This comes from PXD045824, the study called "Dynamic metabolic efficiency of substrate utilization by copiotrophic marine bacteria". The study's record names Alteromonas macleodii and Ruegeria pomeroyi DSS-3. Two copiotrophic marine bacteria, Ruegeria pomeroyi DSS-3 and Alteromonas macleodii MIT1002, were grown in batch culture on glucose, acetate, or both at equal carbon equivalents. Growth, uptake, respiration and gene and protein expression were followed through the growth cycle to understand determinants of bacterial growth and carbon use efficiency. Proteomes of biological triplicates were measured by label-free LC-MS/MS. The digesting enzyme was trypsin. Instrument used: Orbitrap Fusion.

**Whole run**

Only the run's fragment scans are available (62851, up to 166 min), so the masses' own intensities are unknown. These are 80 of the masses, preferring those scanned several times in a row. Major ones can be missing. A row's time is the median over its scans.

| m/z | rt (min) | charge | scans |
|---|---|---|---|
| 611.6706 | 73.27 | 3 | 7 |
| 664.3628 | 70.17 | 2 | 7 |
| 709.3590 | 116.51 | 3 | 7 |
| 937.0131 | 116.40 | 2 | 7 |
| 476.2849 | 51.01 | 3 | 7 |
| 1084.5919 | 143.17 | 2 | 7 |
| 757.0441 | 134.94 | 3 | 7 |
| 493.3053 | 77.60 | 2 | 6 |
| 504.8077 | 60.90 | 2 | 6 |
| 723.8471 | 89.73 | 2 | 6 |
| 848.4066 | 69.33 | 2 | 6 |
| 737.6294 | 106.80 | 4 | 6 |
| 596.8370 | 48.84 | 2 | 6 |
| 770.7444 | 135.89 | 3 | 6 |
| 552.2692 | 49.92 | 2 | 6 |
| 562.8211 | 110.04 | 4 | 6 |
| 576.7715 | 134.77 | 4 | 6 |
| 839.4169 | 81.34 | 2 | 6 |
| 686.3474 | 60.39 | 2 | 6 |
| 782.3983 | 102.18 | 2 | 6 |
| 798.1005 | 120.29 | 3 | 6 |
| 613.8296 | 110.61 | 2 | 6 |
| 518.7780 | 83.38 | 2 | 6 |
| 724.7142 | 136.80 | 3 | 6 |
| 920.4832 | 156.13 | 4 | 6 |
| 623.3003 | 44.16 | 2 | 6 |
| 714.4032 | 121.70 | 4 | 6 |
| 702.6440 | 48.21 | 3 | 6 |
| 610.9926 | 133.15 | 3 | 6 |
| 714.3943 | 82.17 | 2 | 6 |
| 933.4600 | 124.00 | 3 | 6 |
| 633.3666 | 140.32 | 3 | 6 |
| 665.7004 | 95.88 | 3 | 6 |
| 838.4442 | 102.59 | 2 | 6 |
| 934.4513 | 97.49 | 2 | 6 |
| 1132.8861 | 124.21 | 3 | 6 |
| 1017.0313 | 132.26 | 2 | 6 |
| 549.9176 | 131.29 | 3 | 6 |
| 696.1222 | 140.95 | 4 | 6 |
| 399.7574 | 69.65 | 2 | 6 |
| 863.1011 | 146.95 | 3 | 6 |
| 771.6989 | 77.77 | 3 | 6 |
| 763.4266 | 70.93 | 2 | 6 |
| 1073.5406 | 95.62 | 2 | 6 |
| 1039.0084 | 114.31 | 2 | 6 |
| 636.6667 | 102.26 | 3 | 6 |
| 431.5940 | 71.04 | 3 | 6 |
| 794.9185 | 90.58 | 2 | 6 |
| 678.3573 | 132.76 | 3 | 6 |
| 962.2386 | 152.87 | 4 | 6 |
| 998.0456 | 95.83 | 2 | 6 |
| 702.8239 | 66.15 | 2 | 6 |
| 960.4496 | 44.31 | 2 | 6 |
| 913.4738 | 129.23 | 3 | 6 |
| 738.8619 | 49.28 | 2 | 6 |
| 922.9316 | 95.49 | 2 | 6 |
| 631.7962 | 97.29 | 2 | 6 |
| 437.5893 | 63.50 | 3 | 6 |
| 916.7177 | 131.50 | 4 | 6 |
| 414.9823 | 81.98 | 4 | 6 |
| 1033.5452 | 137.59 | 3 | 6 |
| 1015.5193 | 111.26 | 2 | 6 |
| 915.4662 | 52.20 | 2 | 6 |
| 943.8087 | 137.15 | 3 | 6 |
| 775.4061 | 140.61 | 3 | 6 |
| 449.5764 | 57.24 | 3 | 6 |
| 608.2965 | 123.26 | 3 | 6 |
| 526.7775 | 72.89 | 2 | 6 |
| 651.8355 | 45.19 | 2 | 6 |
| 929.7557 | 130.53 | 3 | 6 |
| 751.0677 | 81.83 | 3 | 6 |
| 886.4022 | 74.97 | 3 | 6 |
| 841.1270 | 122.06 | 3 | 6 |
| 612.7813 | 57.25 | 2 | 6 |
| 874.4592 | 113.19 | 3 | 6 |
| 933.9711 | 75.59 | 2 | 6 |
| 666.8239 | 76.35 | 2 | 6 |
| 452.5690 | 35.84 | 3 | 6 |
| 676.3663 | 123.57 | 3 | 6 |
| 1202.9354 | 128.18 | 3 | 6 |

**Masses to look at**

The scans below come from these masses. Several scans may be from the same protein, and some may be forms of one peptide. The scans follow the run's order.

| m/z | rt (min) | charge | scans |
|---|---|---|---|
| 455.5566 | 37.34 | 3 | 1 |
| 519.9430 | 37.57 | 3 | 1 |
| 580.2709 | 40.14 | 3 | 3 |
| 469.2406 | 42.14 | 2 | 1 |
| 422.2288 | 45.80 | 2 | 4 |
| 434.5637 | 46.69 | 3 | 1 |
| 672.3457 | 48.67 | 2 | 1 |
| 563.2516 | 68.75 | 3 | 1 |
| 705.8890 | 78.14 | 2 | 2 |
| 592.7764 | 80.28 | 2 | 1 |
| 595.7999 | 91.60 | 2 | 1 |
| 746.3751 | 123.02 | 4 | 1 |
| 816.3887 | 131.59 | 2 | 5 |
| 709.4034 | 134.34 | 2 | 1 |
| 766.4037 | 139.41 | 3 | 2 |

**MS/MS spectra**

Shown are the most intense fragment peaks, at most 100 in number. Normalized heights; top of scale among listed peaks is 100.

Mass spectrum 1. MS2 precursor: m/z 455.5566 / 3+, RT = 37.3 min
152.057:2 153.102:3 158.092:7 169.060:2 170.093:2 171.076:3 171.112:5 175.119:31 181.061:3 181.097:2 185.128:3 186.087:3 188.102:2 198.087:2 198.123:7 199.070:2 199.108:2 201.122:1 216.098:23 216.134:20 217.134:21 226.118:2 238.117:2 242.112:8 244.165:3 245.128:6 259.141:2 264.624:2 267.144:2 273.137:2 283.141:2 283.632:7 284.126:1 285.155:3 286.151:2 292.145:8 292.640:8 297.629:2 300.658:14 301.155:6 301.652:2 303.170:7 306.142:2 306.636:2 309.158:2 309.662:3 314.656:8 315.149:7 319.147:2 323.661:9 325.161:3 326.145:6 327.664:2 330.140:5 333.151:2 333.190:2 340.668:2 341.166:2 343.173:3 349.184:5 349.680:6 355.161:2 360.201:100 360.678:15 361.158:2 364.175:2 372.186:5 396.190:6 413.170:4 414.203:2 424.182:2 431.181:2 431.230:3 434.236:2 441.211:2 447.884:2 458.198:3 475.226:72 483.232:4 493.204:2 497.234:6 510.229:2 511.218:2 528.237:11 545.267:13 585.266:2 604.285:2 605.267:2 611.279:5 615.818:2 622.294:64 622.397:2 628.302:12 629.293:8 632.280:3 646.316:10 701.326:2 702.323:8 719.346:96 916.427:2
Rank 1: SKSQNTPFDGQR
Est. probability: 0.99
Marked peaks: y1-NH3+ = 158.09; y1+ = 175.12; internal-GQ = 186.09; internal-SQ-CO = 188.10; internal-SQ-H2O = 198.09; b2-H2O+ = 198.12; b2-NH3+ = 199.11; internal-SQ = 216.10; b2+ = 216.13; internal-PF-CO = 217.13; y4++ = 238.12; internal-PF = 245.13; b5-NH3++ = 264.62; b5++ = 273.14; b3-H2O+ = 285.16; y2-NH3+ = 286.15; b3+ = 303.17; b6-H2O++ = 314.66; b6-NH3++ = 315.15; b6++ = 323.66; internal-SQN = 330.14; y3-NH3+ = 343.17; y3+ = 360.20; b7++ = 372.19; b4-NH3+ = 414.20; internal-QNTP = 441.21; y4-NH3+ = 458.20; y4+ = 475.23; b5-NH3+ = 528.24; b5+ = 545.27; y5-H2O+ = 604.29; y5-NH3+ = 605.27; y5+ = 622.29; b6-H2O+ = 628.30; b6-NH3+ = 629.29; b6+ = 646.32; y6-NH3+ = 702.32; y6+ = 719.35; y8-H2O+ = 916.43

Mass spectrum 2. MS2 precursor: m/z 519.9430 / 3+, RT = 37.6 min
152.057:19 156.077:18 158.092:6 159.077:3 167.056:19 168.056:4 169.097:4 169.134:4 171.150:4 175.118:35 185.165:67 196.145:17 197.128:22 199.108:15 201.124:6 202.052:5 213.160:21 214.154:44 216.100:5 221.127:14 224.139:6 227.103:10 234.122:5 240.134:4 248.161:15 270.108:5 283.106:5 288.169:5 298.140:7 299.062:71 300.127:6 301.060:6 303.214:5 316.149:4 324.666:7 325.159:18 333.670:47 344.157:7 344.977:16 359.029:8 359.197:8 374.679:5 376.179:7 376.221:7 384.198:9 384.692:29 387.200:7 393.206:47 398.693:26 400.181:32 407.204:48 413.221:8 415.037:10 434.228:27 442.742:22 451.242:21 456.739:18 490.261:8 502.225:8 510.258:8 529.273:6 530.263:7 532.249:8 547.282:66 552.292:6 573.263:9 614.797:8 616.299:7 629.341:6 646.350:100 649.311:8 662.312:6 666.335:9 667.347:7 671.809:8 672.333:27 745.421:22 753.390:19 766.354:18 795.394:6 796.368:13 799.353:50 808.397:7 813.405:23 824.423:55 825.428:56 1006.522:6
Rank 1: KGQHTNFVVGNQTK
Est. probability: 0.99
Marked peaks: b2-NH3+ = 169.10; y2+ = 248.16; b6-H2O++ = 324.67; b6-NH3++ = 325.16; b6++ = 333.67; internal-NQT = 344.16; y3-NH3+ = 359.20; y3+ = 376.22; b7-NH3++ = 398.69; b7++ = 407.20; b4+ = 451.24; b8++ = 456.74; y4+ = 490.26; y5-H2O+ = 529.27; y5-NH3+ = 530.26; y5+ = 547.28; b5+ = 552.29; y6+ = 646.35; b6-NH3+ = 649.31; b6+ = 666.34; y7+ = 745.42; b7-H2O+ = 795.39; b7-NH3+ = 796.37; b7+ = 813.41; y9+ = 1006.52

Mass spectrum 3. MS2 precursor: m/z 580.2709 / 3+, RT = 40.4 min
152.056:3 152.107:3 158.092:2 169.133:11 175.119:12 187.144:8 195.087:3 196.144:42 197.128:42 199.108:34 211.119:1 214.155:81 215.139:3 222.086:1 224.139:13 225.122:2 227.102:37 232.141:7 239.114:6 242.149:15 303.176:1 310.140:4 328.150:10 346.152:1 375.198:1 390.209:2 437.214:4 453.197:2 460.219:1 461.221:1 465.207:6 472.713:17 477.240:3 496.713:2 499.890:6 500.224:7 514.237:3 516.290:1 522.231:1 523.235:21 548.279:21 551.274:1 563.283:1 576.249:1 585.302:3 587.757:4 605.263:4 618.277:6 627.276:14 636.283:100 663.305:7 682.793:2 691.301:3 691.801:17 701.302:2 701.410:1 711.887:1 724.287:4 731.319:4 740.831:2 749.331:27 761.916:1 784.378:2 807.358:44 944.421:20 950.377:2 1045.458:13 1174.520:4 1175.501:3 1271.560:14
Rank 1: QIPEPETHGSDASSQR
Est. probability: 0.99
Marked peaks: y1-NH3+ = 158.09; y1+ = 175.12; internal-HG = 195.09; internal-PE-CO = 199.11; internal-TH-CO = 211.12; a2+ = 214.16; b2-H2O+ = 224.14; b2-NH3+ = 225.12; internal-PE = 227.10; internal-TH = 239.11; b2+ = 242.15; y2+ = 303.18; internal-PET-H2O = 310.14; internal-PET = 328.15; y3+ = 390.21; internal-PEPE = 453.20; y4-NH3+ = 460.22; internal-PETH = 465.21; y9++ = 472.71; y4+ = 477.24; y14+++ = 499.89; y14+++ isotope = 500.22; internal-PETHG = 522.23; y10++ = 523.24; y5+ = 548.28; y11++ = 587.76; y12-H2O++ = 627.28; y12++ = 636.28; y6+ = 663.31; internal-PEPETH = 691.30; y13-H2O++ = 691.80; y14++ = 749.33; y8+ = 807.36; y9+ = 944.42; y10+ = 1045.46; y12+ = 1271.56

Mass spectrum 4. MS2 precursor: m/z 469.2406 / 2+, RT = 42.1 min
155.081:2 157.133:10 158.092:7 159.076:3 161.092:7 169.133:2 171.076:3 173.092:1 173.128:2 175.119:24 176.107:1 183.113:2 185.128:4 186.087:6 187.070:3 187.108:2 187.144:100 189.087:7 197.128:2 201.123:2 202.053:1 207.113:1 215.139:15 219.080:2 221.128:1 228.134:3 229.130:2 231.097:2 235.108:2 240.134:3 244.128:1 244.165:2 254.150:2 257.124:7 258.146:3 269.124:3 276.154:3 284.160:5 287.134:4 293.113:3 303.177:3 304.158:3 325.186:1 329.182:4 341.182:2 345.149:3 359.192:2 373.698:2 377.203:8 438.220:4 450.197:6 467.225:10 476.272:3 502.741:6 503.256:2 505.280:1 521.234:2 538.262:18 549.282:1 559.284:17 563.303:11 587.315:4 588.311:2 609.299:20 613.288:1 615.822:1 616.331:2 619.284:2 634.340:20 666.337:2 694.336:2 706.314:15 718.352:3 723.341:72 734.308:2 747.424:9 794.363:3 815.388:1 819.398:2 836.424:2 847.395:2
Rank 1: TLNAAYER
Est. probability: 0.99
Marked peaks: y1-NH3+ = 158.09; y1+ = 175.12; internal-NA = 186.09; a2+ = 187.14; b2-H2O+ = 197.13; internal-AY-CO = 207.11; b2+ = 215.14; internal-LN = 228.13; internal-AY = 235.11; internal-NAA = 257.12; y2-NH3+ = 287.13; internal-YE = 293.11; y2+ = 304.16; b3+ = 329.18; y3-NH3+ = 450.20; y3+ = 467.23; y4-NH3+ = 521.23; y4+ = 538.26; y5+ = 609.30; y6-NH3+ = 706.31; y6+ = 723.34; y7-NH3+ = 819.40; y7+ = 836.42
Likely interfering peptide: STIASVTEK/2 at m/z 468.26, with b2+ = 189.09; y2+ = 276.15; y3+ = 377.20; y4+ = 476.27; y5+ = 563.30; y6+ = 634.34; y7+ = 747.42

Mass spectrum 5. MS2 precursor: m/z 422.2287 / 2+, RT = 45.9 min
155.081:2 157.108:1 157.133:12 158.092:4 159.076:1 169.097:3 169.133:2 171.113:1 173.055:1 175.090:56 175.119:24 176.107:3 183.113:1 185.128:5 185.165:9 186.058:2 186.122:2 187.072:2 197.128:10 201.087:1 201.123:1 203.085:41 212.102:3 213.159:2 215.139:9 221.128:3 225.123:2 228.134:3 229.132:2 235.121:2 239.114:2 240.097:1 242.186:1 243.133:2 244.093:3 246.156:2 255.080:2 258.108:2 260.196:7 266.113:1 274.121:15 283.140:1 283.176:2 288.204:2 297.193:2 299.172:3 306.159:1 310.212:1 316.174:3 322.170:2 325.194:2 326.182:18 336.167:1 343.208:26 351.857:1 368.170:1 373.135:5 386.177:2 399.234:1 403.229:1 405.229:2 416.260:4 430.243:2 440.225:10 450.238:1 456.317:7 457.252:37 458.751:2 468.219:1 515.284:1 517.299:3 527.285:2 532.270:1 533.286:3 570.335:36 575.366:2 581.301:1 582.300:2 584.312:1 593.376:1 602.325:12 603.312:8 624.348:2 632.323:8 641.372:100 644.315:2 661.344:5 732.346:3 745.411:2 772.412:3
Rank 1: AMALNPAR
Est. probability: 0.99
Marked peaks: y1-H2O+ = 157.11; internal-AL-CO = 157.13; y1-NH3+ = 158.09; internal-PA = 169.10; a2+ = 175.09; y1+ = 175.12; internal-AL = 185.13; b2+ = 203.09; internal-NP = 212.10; internal-LN = 228.13; y4++ = 229.13; y2+ = 246.16; b3+ = 274.12; internal-NPA = 283.14; internal-ALN = 299.17; y3-NH3+ = 326.18; y3+ = 343.21; y4-NH3+ = 440.23; y4+ = 457.25; y5+ = 570.34; y6-NH3+ = 624.35; y6+ = 641.37; y7+ = 772.41

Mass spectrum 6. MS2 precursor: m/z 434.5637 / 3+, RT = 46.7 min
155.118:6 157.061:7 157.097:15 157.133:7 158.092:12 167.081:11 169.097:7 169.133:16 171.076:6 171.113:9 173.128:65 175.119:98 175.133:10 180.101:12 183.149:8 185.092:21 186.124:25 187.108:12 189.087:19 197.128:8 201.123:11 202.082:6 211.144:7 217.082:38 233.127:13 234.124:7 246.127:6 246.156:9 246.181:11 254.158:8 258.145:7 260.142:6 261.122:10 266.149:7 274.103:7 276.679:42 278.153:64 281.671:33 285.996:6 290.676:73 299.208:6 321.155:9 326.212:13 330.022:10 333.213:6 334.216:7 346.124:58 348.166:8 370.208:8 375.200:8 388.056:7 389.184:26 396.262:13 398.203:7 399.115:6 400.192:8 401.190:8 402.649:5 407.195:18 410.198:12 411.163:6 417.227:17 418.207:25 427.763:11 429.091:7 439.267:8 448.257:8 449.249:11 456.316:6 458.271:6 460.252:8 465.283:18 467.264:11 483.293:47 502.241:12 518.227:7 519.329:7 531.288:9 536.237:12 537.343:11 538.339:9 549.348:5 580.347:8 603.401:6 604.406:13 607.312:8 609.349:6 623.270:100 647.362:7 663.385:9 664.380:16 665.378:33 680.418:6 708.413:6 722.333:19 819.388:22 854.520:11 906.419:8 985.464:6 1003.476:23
Rank 1: LGKPSPVSEEMK
Est. probability: 0.99
Marked peaks: b2+ = 171.11; y2-H2O+ = 260.14; y2-NH3+ = 261.12; y2+ = 278.15; b6-H2O++ = 281.67; b6++ = 290.68; b3+ = 299.21; internal-SEE = 346.12; internal-GKPS = 370.21; y3-H2O+ = 389.18; b4+ = 396.26; y7-H2O++ = 401.19; y3+ = 407.20; y7++ = 410.20; b5-H2O+ = 465.28; b5+ = 483.29; y9++ = 502.24; y4-H2O+ = 518.23; y4+ = 536.24; b6+ = 580.35; y5+ = 623.27; y6+ = 722.33; y7+ = 819.39; y8+ = 906.42; y9-H2O+ = 985.46; y9+ = 1003.48

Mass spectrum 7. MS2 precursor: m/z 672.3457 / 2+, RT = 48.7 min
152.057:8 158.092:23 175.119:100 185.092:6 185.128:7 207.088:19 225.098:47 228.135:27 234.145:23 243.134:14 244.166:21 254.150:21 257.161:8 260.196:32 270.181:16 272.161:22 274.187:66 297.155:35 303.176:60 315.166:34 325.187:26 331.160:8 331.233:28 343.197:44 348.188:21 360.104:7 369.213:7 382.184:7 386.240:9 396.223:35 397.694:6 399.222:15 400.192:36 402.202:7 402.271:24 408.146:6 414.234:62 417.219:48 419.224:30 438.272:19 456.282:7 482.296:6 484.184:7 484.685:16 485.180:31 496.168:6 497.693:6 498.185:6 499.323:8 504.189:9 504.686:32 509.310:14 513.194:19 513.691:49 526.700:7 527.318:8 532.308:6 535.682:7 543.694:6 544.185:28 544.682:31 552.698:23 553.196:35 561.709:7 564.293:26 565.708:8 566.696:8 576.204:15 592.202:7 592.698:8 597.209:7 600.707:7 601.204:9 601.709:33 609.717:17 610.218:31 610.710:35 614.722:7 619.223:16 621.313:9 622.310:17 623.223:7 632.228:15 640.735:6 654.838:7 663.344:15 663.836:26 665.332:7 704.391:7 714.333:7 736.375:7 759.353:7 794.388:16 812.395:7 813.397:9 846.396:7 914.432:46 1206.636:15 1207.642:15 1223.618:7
Rank 1: HSTNSLTAIANSK
Est. probability: 0.90
Marked peaks: b2-H2O+ = 207.09; b2+ = 225.10; y2+ = 234.15; y3-NH3+ = 331.16; y3+ = 348.19; b8-H2O++ = 397.69; y4-NH3+ = 402.20; y4+ = 419.22; y5+ = 532.31; precursor-H2O++ = 663.34; precursor-NH3++ = 663.84; y7+ = 704.39; b8-H2O+ = 794.39; b8+ = 812.40; y12+ = 1206.64; y12+ isotope = 1207.64

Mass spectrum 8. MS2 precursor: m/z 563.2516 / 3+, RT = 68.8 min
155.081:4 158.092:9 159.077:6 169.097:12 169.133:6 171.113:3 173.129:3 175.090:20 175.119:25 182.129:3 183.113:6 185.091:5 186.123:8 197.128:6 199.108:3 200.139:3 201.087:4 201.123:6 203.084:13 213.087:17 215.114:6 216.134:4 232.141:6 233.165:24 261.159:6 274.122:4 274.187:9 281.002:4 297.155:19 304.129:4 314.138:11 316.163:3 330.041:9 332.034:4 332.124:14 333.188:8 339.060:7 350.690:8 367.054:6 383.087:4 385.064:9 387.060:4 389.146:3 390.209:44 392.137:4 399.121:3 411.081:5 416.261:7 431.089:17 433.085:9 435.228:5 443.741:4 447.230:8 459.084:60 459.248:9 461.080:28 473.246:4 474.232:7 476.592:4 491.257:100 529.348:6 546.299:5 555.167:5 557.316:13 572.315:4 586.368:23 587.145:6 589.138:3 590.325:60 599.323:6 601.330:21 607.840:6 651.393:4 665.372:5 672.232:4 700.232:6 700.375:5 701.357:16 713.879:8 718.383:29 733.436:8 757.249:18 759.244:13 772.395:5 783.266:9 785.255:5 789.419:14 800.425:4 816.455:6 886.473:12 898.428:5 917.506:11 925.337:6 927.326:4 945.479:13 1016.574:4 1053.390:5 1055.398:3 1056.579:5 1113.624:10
Rank 1: unidentified

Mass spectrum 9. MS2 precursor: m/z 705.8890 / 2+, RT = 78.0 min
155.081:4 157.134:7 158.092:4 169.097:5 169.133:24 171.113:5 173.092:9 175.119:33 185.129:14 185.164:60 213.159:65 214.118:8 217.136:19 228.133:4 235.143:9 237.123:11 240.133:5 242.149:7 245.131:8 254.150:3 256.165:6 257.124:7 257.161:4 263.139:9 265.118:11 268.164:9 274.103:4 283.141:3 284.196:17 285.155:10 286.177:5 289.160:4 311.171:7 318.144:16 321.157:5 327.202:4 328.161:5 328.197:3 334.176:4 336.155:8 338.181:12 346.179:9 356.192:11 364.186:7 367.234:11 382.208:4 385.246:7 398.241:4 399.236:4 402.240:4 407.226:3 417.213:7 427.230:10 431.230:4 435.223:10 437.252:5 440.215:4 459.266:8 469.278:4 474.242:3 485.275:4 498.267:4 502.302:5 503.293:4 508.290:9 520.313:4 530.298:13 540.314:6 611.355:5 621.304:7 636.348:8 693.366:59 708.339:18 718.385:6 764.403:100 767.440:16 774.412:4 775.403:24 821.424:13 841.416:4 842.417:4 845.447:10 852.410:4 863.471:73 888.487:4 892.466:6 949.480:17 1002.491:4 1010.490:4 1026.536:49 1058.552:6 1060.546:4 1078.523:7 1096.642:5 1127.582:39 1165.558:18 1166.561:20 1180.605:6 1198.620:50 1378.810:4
Rank 1: VLATYVAGQAVYR
Est. probability: 0.99
Marked peaks: internal-AT-H2O = 155.08; internal-LA-CO = 157.13; y1-NH3+ = 158.09; internal-VA = 171.11; internal-AT = 173.09; y1+ = 175.12; internal-LA = 185.13; a2+ = 185.16; b2+ = 213.16; internal-VAG = 228.13; internal-YV-CO = 235.14; internal-TY-CO = 237.12; internal-AGQ = 257.12; internal-YV = 263.14; internal-TY = 265.12; internal-LAT-H2O = 268.16; b3+ = 284.20; internal-LAT = 286.18; internal-ATY-H2O = 318.14; y2-NH3+ = 321.16; internal-AGQA = 328.16; internal-YVA = 334.18; internal-ATY = 336.16; y2+ = 338.18; internal-VAGQ = 356.19; internal-TYV = 364.19; b4-H2O+ = 367.23; b4+ = 385.25; internal-ATYV = 435.22; y3+ = 437.25; y4+ = 508.29; b5-H2O+ = 530.30; y5+ = 636.35; y6+ = 693.37; y7+ = 764.40; y8+ = 863.47; y9+ = 1026.54; y10+ = 1127.58; y11-H2O+ = 1180.61; y11+ = 1198.62

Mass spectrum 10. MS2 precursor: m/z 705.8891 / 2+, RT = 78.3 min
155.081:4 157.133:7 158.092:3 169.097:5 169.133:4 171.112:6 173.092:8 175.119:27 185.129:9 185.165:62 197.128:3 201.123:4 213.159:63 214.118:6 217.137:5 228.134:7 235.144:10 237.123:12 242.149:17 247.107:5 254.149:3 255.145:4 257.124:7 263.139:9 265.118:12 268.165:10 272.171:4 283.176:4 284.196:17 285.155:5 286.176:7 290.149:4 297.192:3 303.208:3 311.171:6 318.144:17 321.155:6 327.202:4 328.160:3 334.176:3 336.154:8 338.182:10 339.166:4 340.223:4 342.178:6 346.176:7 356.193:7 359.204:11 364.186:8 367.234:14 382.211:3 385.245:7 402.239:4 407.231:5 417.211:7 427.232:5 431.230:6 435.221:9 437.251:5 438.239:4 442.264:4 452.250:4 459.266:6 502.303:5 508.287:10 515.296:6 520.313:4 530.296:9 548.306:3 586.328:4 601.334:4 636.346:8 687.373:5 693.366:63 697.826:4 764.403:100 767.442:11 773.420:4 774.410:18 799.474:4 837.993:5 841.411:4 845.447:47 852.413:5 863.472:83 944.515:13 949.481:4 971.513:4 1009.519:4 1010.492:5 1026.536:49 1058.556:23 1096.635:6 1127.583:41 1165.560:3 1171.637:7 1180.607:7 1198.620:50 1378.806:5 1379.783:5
The same precursor as scan 9 and at about the same time. Recurring here: scan 9's y4+, y5+, y6+, y7+, y8+, y9+, y10+ and y11+.
Rank 1: VLATYVAGQAVYR
Est. probability: 0.99
Marked peaks: internal-AT-H2O = 155.08; internal-LA-CO = 157.13; y1-NH3+ = 158.09; internal-VA = 171.11; internal-AT = 173.09; y1+ = 175.12; internal-LA = 185.13; a2+ = 185.17; b2+ = 213.16; internal-VAG = 228.13; internal-YV-CO = 235.14; internal-TY-CO = 237.12; internal-TY-H2O = 247.11; internal-AGQ = 257.12; internal-YV = 263.14; internal-TY = 265.12; internal-LAT-H2O = 268.17; b3+ = 284.20; internal-LAT = 286.18; internal-ATY-H2O = 318.14; y2-NH3+ = 321.16; internal-AGQA = 328.16; internal-YVA = 334.18; internal-ATY = 336.15; y2+ = 338.18; internal-TYV-H2O = 346.18; internal-VAGQ = 356.19; internal-TYV = 364.19; b4-H2O+ = 367.23; b4+ = 385.25; internal-ATYV = 435.22; y3+ = 437.25; y4+ = 508.29; a5+ = 520.31; b5-H2O+ = 530.30; b5+ = 548.31; y5+ = 636.35; y6+ = 693.37; y7+ = 764.40; y8+ = 863.47; y9+ = 1026.54; y10+ = 1127.58; y11-H2O+ = 1180.61; y11+ = 1198.62

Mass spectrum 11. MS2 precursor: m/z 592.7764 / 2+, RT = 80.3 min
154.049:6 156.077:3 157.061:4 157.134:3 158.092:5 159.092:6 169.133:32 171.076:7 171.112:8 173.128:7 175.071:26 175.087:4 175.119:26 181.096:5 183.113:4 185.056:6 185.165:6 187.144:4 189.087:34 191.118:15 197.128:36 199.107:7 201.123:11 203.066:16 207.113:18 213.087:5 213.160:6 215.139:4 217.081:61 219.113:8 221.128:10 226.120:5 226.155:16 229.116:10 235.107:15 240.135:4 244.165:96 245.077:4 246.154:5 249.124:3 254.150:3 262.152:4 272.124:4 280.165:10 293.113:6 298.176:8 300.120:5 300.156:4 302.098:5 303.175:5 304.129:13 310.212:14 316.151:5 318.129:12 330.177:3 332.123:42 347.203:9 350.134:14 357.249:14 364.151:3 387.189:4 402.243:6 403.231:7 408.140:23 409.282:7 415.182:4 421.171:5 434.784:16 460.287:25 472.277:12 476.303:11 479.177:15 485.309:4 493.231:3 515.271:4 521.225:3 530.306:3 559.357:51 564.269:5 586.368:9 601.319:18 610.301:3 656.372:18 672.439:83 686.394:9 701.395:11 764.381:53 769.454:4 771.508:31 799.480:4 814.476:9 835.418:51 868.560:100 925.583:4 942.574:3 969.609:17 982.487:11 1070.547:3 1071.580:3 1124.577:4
Rank 1: DSFAYEDLPK
Est. probability: 0.99
Marked peaks: a2+ = 175.07; b2-H2O+ = 185.06; b2+ = 203.07; y2-H2O+ = 226.16; y2+ = 244.17; b3-H2O+ = 332.12; b3+ = 350.13; y3+ = 357.25; internal-AYE = 364.15; internal-YED = 408.14; b4+ = 421.17; y4+ = 472.28; internal-AYED = 479.18; internal-YEDL = 521.23; y5+ = 601.32; y6+ = 764.38; y7+ = 835.42; y8+ = 982.49
Likely interfering peptide: SETPVIVLTAR/2 at m/z 593.34, with y1+ = 175.12; b2+ = 217.08; y2+ = 246.15; b3+ = 318.13; y3+ = 347.20; b4+ = 415.18; y4+ = 460.29; y5+ = 559.36; y6+ = 672.44; y7+ = 771.51; y8+ = 868.56; y9+ = 969.61

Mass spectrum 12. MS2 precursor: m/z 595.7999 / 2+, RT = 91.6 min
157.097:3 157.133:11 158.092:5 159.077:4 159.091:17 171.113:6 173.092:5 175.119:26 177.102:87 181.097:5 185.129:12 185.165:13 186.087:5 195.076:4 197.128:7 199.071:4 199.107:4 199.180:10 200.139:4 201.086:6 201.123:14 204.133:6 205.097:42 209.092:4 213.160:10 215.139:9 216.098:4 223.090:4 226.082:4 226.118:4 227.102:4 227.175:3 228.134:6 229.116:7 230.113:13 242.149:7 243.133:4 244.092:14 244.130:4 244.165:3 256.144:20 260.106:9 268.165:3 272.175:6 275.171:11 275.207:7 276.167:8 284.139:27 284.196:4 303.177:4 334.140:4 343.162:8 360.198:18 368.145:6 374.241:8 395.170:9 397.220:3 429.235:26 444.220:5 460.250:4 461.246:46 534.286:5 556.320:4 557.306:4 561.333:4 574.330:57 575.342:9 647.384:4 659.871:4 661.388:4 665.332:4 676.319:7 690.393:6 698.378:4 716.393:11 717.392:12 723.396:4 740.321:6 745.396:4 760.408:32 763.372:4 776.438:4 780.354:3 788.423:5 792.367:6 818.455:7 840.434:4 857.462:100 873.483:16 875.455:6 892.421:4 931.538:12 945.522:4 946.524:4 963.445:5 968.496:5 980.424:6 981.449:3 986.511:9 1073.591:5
Rank 1: GFEPWLTGQR
Est. probability: 0.99
Marked peaks: y1-NH3+ = 158.09; internal-TG = 159.08; immonium W = 159.09; y1+ = 175.12; a2+ = 177.10; internal-GQ = 186.09; internal-LT-H2O = 197.13; internal-EP-CO = 199.11; b2+ = 205.10; internal-EP-H2O = 209.09; internal-LT = 215.14; internal-EP = 227.10; internal-PW-CO = 256.14; internal-PW = 284.14; y2+ = 303.18; b3+ = 334.14; y3+ = 360.20; internal-PWL = 397.22; y7++ = 429.24; y4-NH3+ = 444.22; y4+ = 461.25; y5-H2O+ = 556.32; y5-NH3+ = 557.31; y5+ = 574.33; y6+ = 760.41; y7-NH3+ = 840.43; y7+ = 857.46; y8-H2O+ = 968.50; y8+ = 986.51

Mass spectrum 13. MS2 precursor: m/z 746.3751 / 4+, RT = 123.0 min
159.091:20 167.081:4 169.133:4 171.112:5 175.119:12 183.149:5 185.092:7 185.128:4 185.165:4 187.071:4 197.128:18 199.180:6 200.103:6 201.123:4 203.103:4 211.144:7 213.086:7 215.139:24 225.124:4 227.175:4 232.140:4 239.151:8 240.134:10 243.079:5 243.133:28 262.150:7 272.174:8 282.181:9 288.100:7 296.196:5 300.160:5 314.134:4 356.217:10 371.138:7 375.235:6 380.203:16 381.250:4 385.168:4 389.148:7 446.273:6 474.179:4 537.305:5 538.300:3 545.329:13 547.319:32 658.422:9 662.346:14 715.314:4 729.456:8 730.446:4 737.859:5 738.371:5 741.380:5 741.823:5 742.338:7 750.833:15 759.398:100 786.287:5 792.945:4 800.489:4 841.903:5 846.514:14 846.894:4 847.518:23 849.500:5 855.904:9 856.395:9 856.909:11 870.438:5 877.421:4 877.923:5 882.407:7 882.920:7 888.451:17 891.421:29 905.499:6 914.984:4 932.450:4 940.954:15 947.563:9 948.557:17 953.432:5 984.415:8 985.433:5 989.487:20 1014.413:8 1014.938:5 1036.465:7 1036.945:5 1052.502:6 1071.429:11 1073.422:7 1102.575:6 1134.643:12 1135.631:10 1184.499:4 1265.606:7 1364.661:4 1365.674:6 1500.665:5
Rank 1: EMQKPMDIFDHGAPLAVLTEPDTALSR
Est. probability: 0.99
Marked peaks: internal-AV = 171.11; y1+ = 175.12; internal-PL-CO = 183.15; internal-PD-CO = 185.09; internal-LA = 185.13; internal-LT-H2O = 197.13; internal-LS = 201.12; internal-PL = 211.14; internal-PD = 213.09; internal-LT = 215.14; b2-H2O+ = 243.08; y2+ = 262.15; internal-APL = 282.18; internal-PDT = 314.13; b3-H2O+ = 371.14; y3+ = 375.24; y7++ = 380.20; internal-PLAV = 381.25; internal-PDTA = 385.17; b3+ = 389.15; y4+ = 446.27; y5+ = 547.32; y6+ = 662.35; b12++ = 715.31; b13-H2O++ = 741.82; b13++ = 750.83; y7+ = 759.40; b15-H2O++ = 846.89; b15++ = 855.90; y8-H2O+ = 870.44; b16-H2O++ = 882.41; b16++ = 891.42; b17++ = 940.95; y9+ = 989.49; y10+ = 1102.58; b13+ = 1500.67

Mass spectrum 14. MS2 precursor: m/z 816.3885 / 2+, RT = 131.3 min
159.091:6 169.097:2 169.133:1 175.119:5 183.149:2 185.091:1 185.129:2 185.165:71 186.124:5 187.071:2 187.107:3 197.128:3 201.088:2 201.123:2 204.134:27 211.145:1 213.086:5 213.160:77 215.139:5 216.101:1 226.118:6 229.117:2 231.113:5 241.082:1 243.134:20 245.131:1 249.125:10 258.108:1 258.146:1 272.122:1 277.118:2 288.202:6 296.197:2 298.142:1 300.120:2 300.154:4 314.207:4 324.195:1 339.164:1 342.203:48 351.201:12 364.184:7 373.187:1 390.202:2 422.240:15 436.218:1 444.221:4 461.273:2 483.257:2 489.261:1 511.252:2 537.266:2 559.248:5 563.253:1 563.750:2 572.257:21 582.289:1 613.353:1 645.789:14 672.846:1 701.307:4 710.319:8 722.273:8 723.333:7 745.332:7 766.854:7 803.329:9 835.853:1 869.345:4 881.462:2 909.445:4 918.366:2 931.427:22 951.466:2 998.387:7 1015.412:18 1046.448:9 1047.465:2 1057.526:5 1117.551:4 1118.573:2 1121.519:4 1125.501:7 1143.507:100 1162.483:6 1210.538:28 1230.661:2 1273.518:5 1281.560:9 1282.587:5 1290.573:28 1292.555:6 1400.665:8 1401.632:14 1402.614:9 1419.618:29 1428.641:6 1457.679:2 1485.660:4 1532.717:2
Rank 1: unassigned

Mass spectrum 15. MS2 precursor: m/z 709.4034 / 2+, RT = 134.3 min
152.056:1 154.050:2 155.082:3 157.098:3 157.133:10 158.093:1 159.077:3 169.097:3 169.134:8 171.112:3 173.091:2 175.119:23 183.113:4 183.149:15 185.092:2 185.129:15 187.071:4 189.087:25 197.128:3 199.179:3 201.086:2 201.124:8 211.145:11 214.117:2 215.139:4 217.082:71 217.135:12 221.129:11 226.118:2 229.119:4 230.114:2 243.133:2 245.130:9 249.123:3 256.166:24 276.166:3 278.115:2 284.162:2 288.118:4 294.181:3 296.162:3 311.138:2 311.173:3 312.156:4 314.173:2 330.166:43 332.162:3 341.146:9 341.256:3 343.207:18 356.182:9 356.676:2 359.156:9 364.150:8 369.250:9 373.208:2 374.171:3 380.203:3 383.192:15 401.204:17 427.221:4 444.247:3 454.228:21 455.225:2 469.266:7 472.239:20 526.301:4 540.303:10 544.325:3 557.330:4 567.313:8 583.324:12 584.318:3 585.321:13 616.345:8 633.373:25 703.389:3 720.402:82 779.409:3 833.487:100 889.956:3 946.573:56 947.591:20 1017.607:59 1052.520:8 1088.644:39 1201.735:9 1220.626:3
Rank 1: SELAALISPFLTR
Est. probability: 0.99
Marked peaks: internal-SP-CO = 157.10; internal-LA-CO = 157.13; y1-NH3+ = 158.09; y1+ = 175.12; internal-IS-H2O = 183.11; internal-SP = 185.09; internal-LA = 185.13; a2+ = 189.09; internal-LT-H2O = 197.13; internal-IS = 201.12; internal-LT = 215.14; b2+ = 217.08; internal-PF-CO = 217.14; internal-EL = 243.13; internal-PF = 245.13; internal-LAA = 256.17; y2+ = 276.17; internal-ELA-H2O = 296.16; b3-H2O+ = 312.16; internal-ELA = 314.17; b3+ = 330.17; internal-SPF = 332.16; internal-LAAL = 369.25; a4+ = 373.21; b4-H2O+ = 383.19; b4+ = 401.20; a5+ = 444.25; b5-H2O+ = 454.23; b5+ = 472.24; a6+ = 557.33; b6-H2O+ = 567.31; b6+ = 585.32; y5-NH3+ = 616.35; y5+ = 633.37; y6+ = 720.40; y7+ = 833.49; y8+ = 946.57; y9+ = 1017.61; y10+ = 1088.64; y11+ = 1201.74

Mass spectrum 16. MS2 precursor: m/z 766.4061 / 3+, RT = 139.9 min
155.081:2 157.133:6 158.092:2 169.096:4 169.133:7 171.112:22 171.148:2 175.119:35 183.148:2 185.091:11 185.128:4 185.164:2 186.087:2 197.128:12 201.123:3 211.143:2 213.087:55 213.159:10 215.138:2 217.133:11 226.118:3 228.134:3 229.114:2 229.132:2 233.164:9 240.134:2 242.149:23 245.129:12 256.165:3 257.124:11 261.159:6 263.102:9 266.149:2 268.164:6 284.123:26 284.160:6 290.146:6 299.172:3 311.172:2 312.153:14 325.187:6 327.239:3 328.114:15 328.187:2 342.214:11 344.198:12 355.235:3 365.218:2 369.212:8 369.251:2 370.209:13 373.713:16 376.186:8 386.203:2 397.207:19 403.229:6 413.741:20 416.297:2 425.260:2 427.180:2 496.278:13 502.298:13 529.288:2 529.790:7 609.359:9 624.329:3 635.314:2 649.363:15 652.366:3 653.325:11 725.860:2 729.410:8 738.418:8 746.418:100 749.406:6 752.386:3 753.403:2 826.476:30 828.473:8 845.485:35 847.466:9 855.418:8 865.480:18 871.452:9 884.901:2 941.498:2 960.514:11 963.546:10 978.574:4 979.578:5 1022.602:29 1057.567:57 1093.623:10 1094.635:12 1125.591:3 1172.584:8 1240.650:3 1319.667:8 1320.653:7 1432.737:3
Rank 1: LGAGAPADLVLFDPDVPFVLDR
Est. probability: 0.90
Marked peaks: y1-NH3+ = 158.09; internal-AP = 169.10; internal-VP-CO = 169.13; b2+ = 171.11; y1+ = 175.12; internal-DP-CO = 185.09; internal-LV-CO = 185.16; internal-GAG = 186.09; internal-VP = 197.13; internal-DP = 213.09; internal-LV = 213.16; internal-PF-CO = 217.13; internal-GAP = 226.12; internal-LF-CO = 233.16; internal-APA = 240.13; b3+ = 242.15; internal-PF = 245.13; internal-GAGA = 257.12; internal-LF = 261.16; internal-FD = 263.10; internal-PAD = 284.12; y2+ = 290.15; b4+ = 299.17; internal-PDV = 312.15; y5++ = 325.19; internal-DPD = 328.11; internal-DLV = 328.19; a5+ = 342.21; internal-VPF = 344.20; b5+ = 370.21; y6++ = 373.71; internal-LFD = 376.19; y3-NH3+ = 386.20; internal-PADL = 397.21; y3+ = 403.23; internal-DPDV = 427.18; internal-PADLV = 496.28; y4+ = 502.30; y9++ = 529.29; internal-PADLVL = 609.36; b8-H2O+ = 635.31; y5+ = 649.36; b8+ = 653.33; y6+ = 746.42; y7+ = 845.49; b10-H2O+ = 847.47; b10+ = 865.48; y15-H2O++ = 871.45; y8+ = 960.51; y9+ = 1057.57; y10+ = 1172.58; b13+ = 1240.65; y11+ = 1319.67; y12+ = 1432.74
Likely interfering peptide: VAALLSGDVDFIAPVPPTDLKR/3 at m/z 765.43, with b4+ = 355.24; y3+ = 416.30; y7+ = 826.48; b10+ = 941.50; y9+ = 1022.60

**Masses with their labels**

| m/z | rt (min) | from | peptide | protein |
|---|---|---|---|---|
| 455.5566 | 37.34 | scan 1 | SKSQNTPFDGQR | Dihydroorotase, multifunctional complex type (Q5LX78) |
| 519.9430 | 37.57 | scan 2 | KGQHTNFVVGNQTK | Helicase ATP-binding domain-containing protein (Q5LU25) |
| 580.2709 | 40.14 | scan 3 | QIPEPETHGSDASSQR | Helicase ATP-binding domain-containing protein (Q5LU25) |
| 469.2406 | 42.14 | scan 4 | TLNAAYER | Helicase ATP-binding domain-containing protein (Q5LU25) |
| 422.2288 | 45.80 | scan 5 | AMALNPAR | Dihydroorotase, multifunctional complex type (Q5LX78) |
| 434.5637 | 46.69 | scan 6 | LGKPSPVSEEMK | Helicase ATP-binding domain-containing protein (Q5LU25) |
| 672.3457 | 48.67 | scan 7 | HSTNSLTAIANSK | Helicase ATP-binding domain-containing protein (Q5LU25) |
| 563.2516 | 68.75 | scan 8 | no label | - |
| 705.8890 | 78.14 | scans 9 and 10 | VLATYVAGQAVYR | Dihydroorotase, multifunctional complex type (Q5LX78) |
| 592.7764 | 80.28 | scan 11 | DSFAYEDLPK | Helicase ATP-binding domain-containing protein (Q5LU25) |
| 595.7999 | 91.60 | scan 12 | GFEPWLTGQR | Helicase ATP-binding domain-containing protein (Q5LU25) |
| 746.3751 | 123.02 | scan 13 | EMQKPMDIFDHGAPLAVLTEPDTALSR | Helicase ATP-binding domain-containing protein (Q5LU25) |
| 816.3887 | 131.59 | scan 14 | no label | - |
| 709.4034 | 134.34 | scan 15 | SELAALISPFLTR | Helicase ATP-binding domain-containing protein (Q5LU25) |
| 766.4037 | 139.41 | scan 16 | LGAGAPADLVLFDPDVPFVLDR | Dihydroorotase, multifunctional complex type (Q5LX78) |

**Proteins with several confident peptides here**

- Scans 1, 5, 9, 10 and 16: 4 peptides of Dihydroorotase, multifunctional complex type (SPO0284, Q5LX78). These scans cover residues 357-364, 373-394, 399-410 and 415-427 of its 429 residues.
- Scans 2, 3, 4, 6, 7, 11, 12, 13 and 15: 9 peptides of Helicase ATP-binding domain-containing protein (SPO1233, Q5LU25). These scans cover residues 19-34, 108-119, 260-269, 355-367, 465-491, 495-507, 701-714, 954-961 and 1058-1067 of its 1127 residues.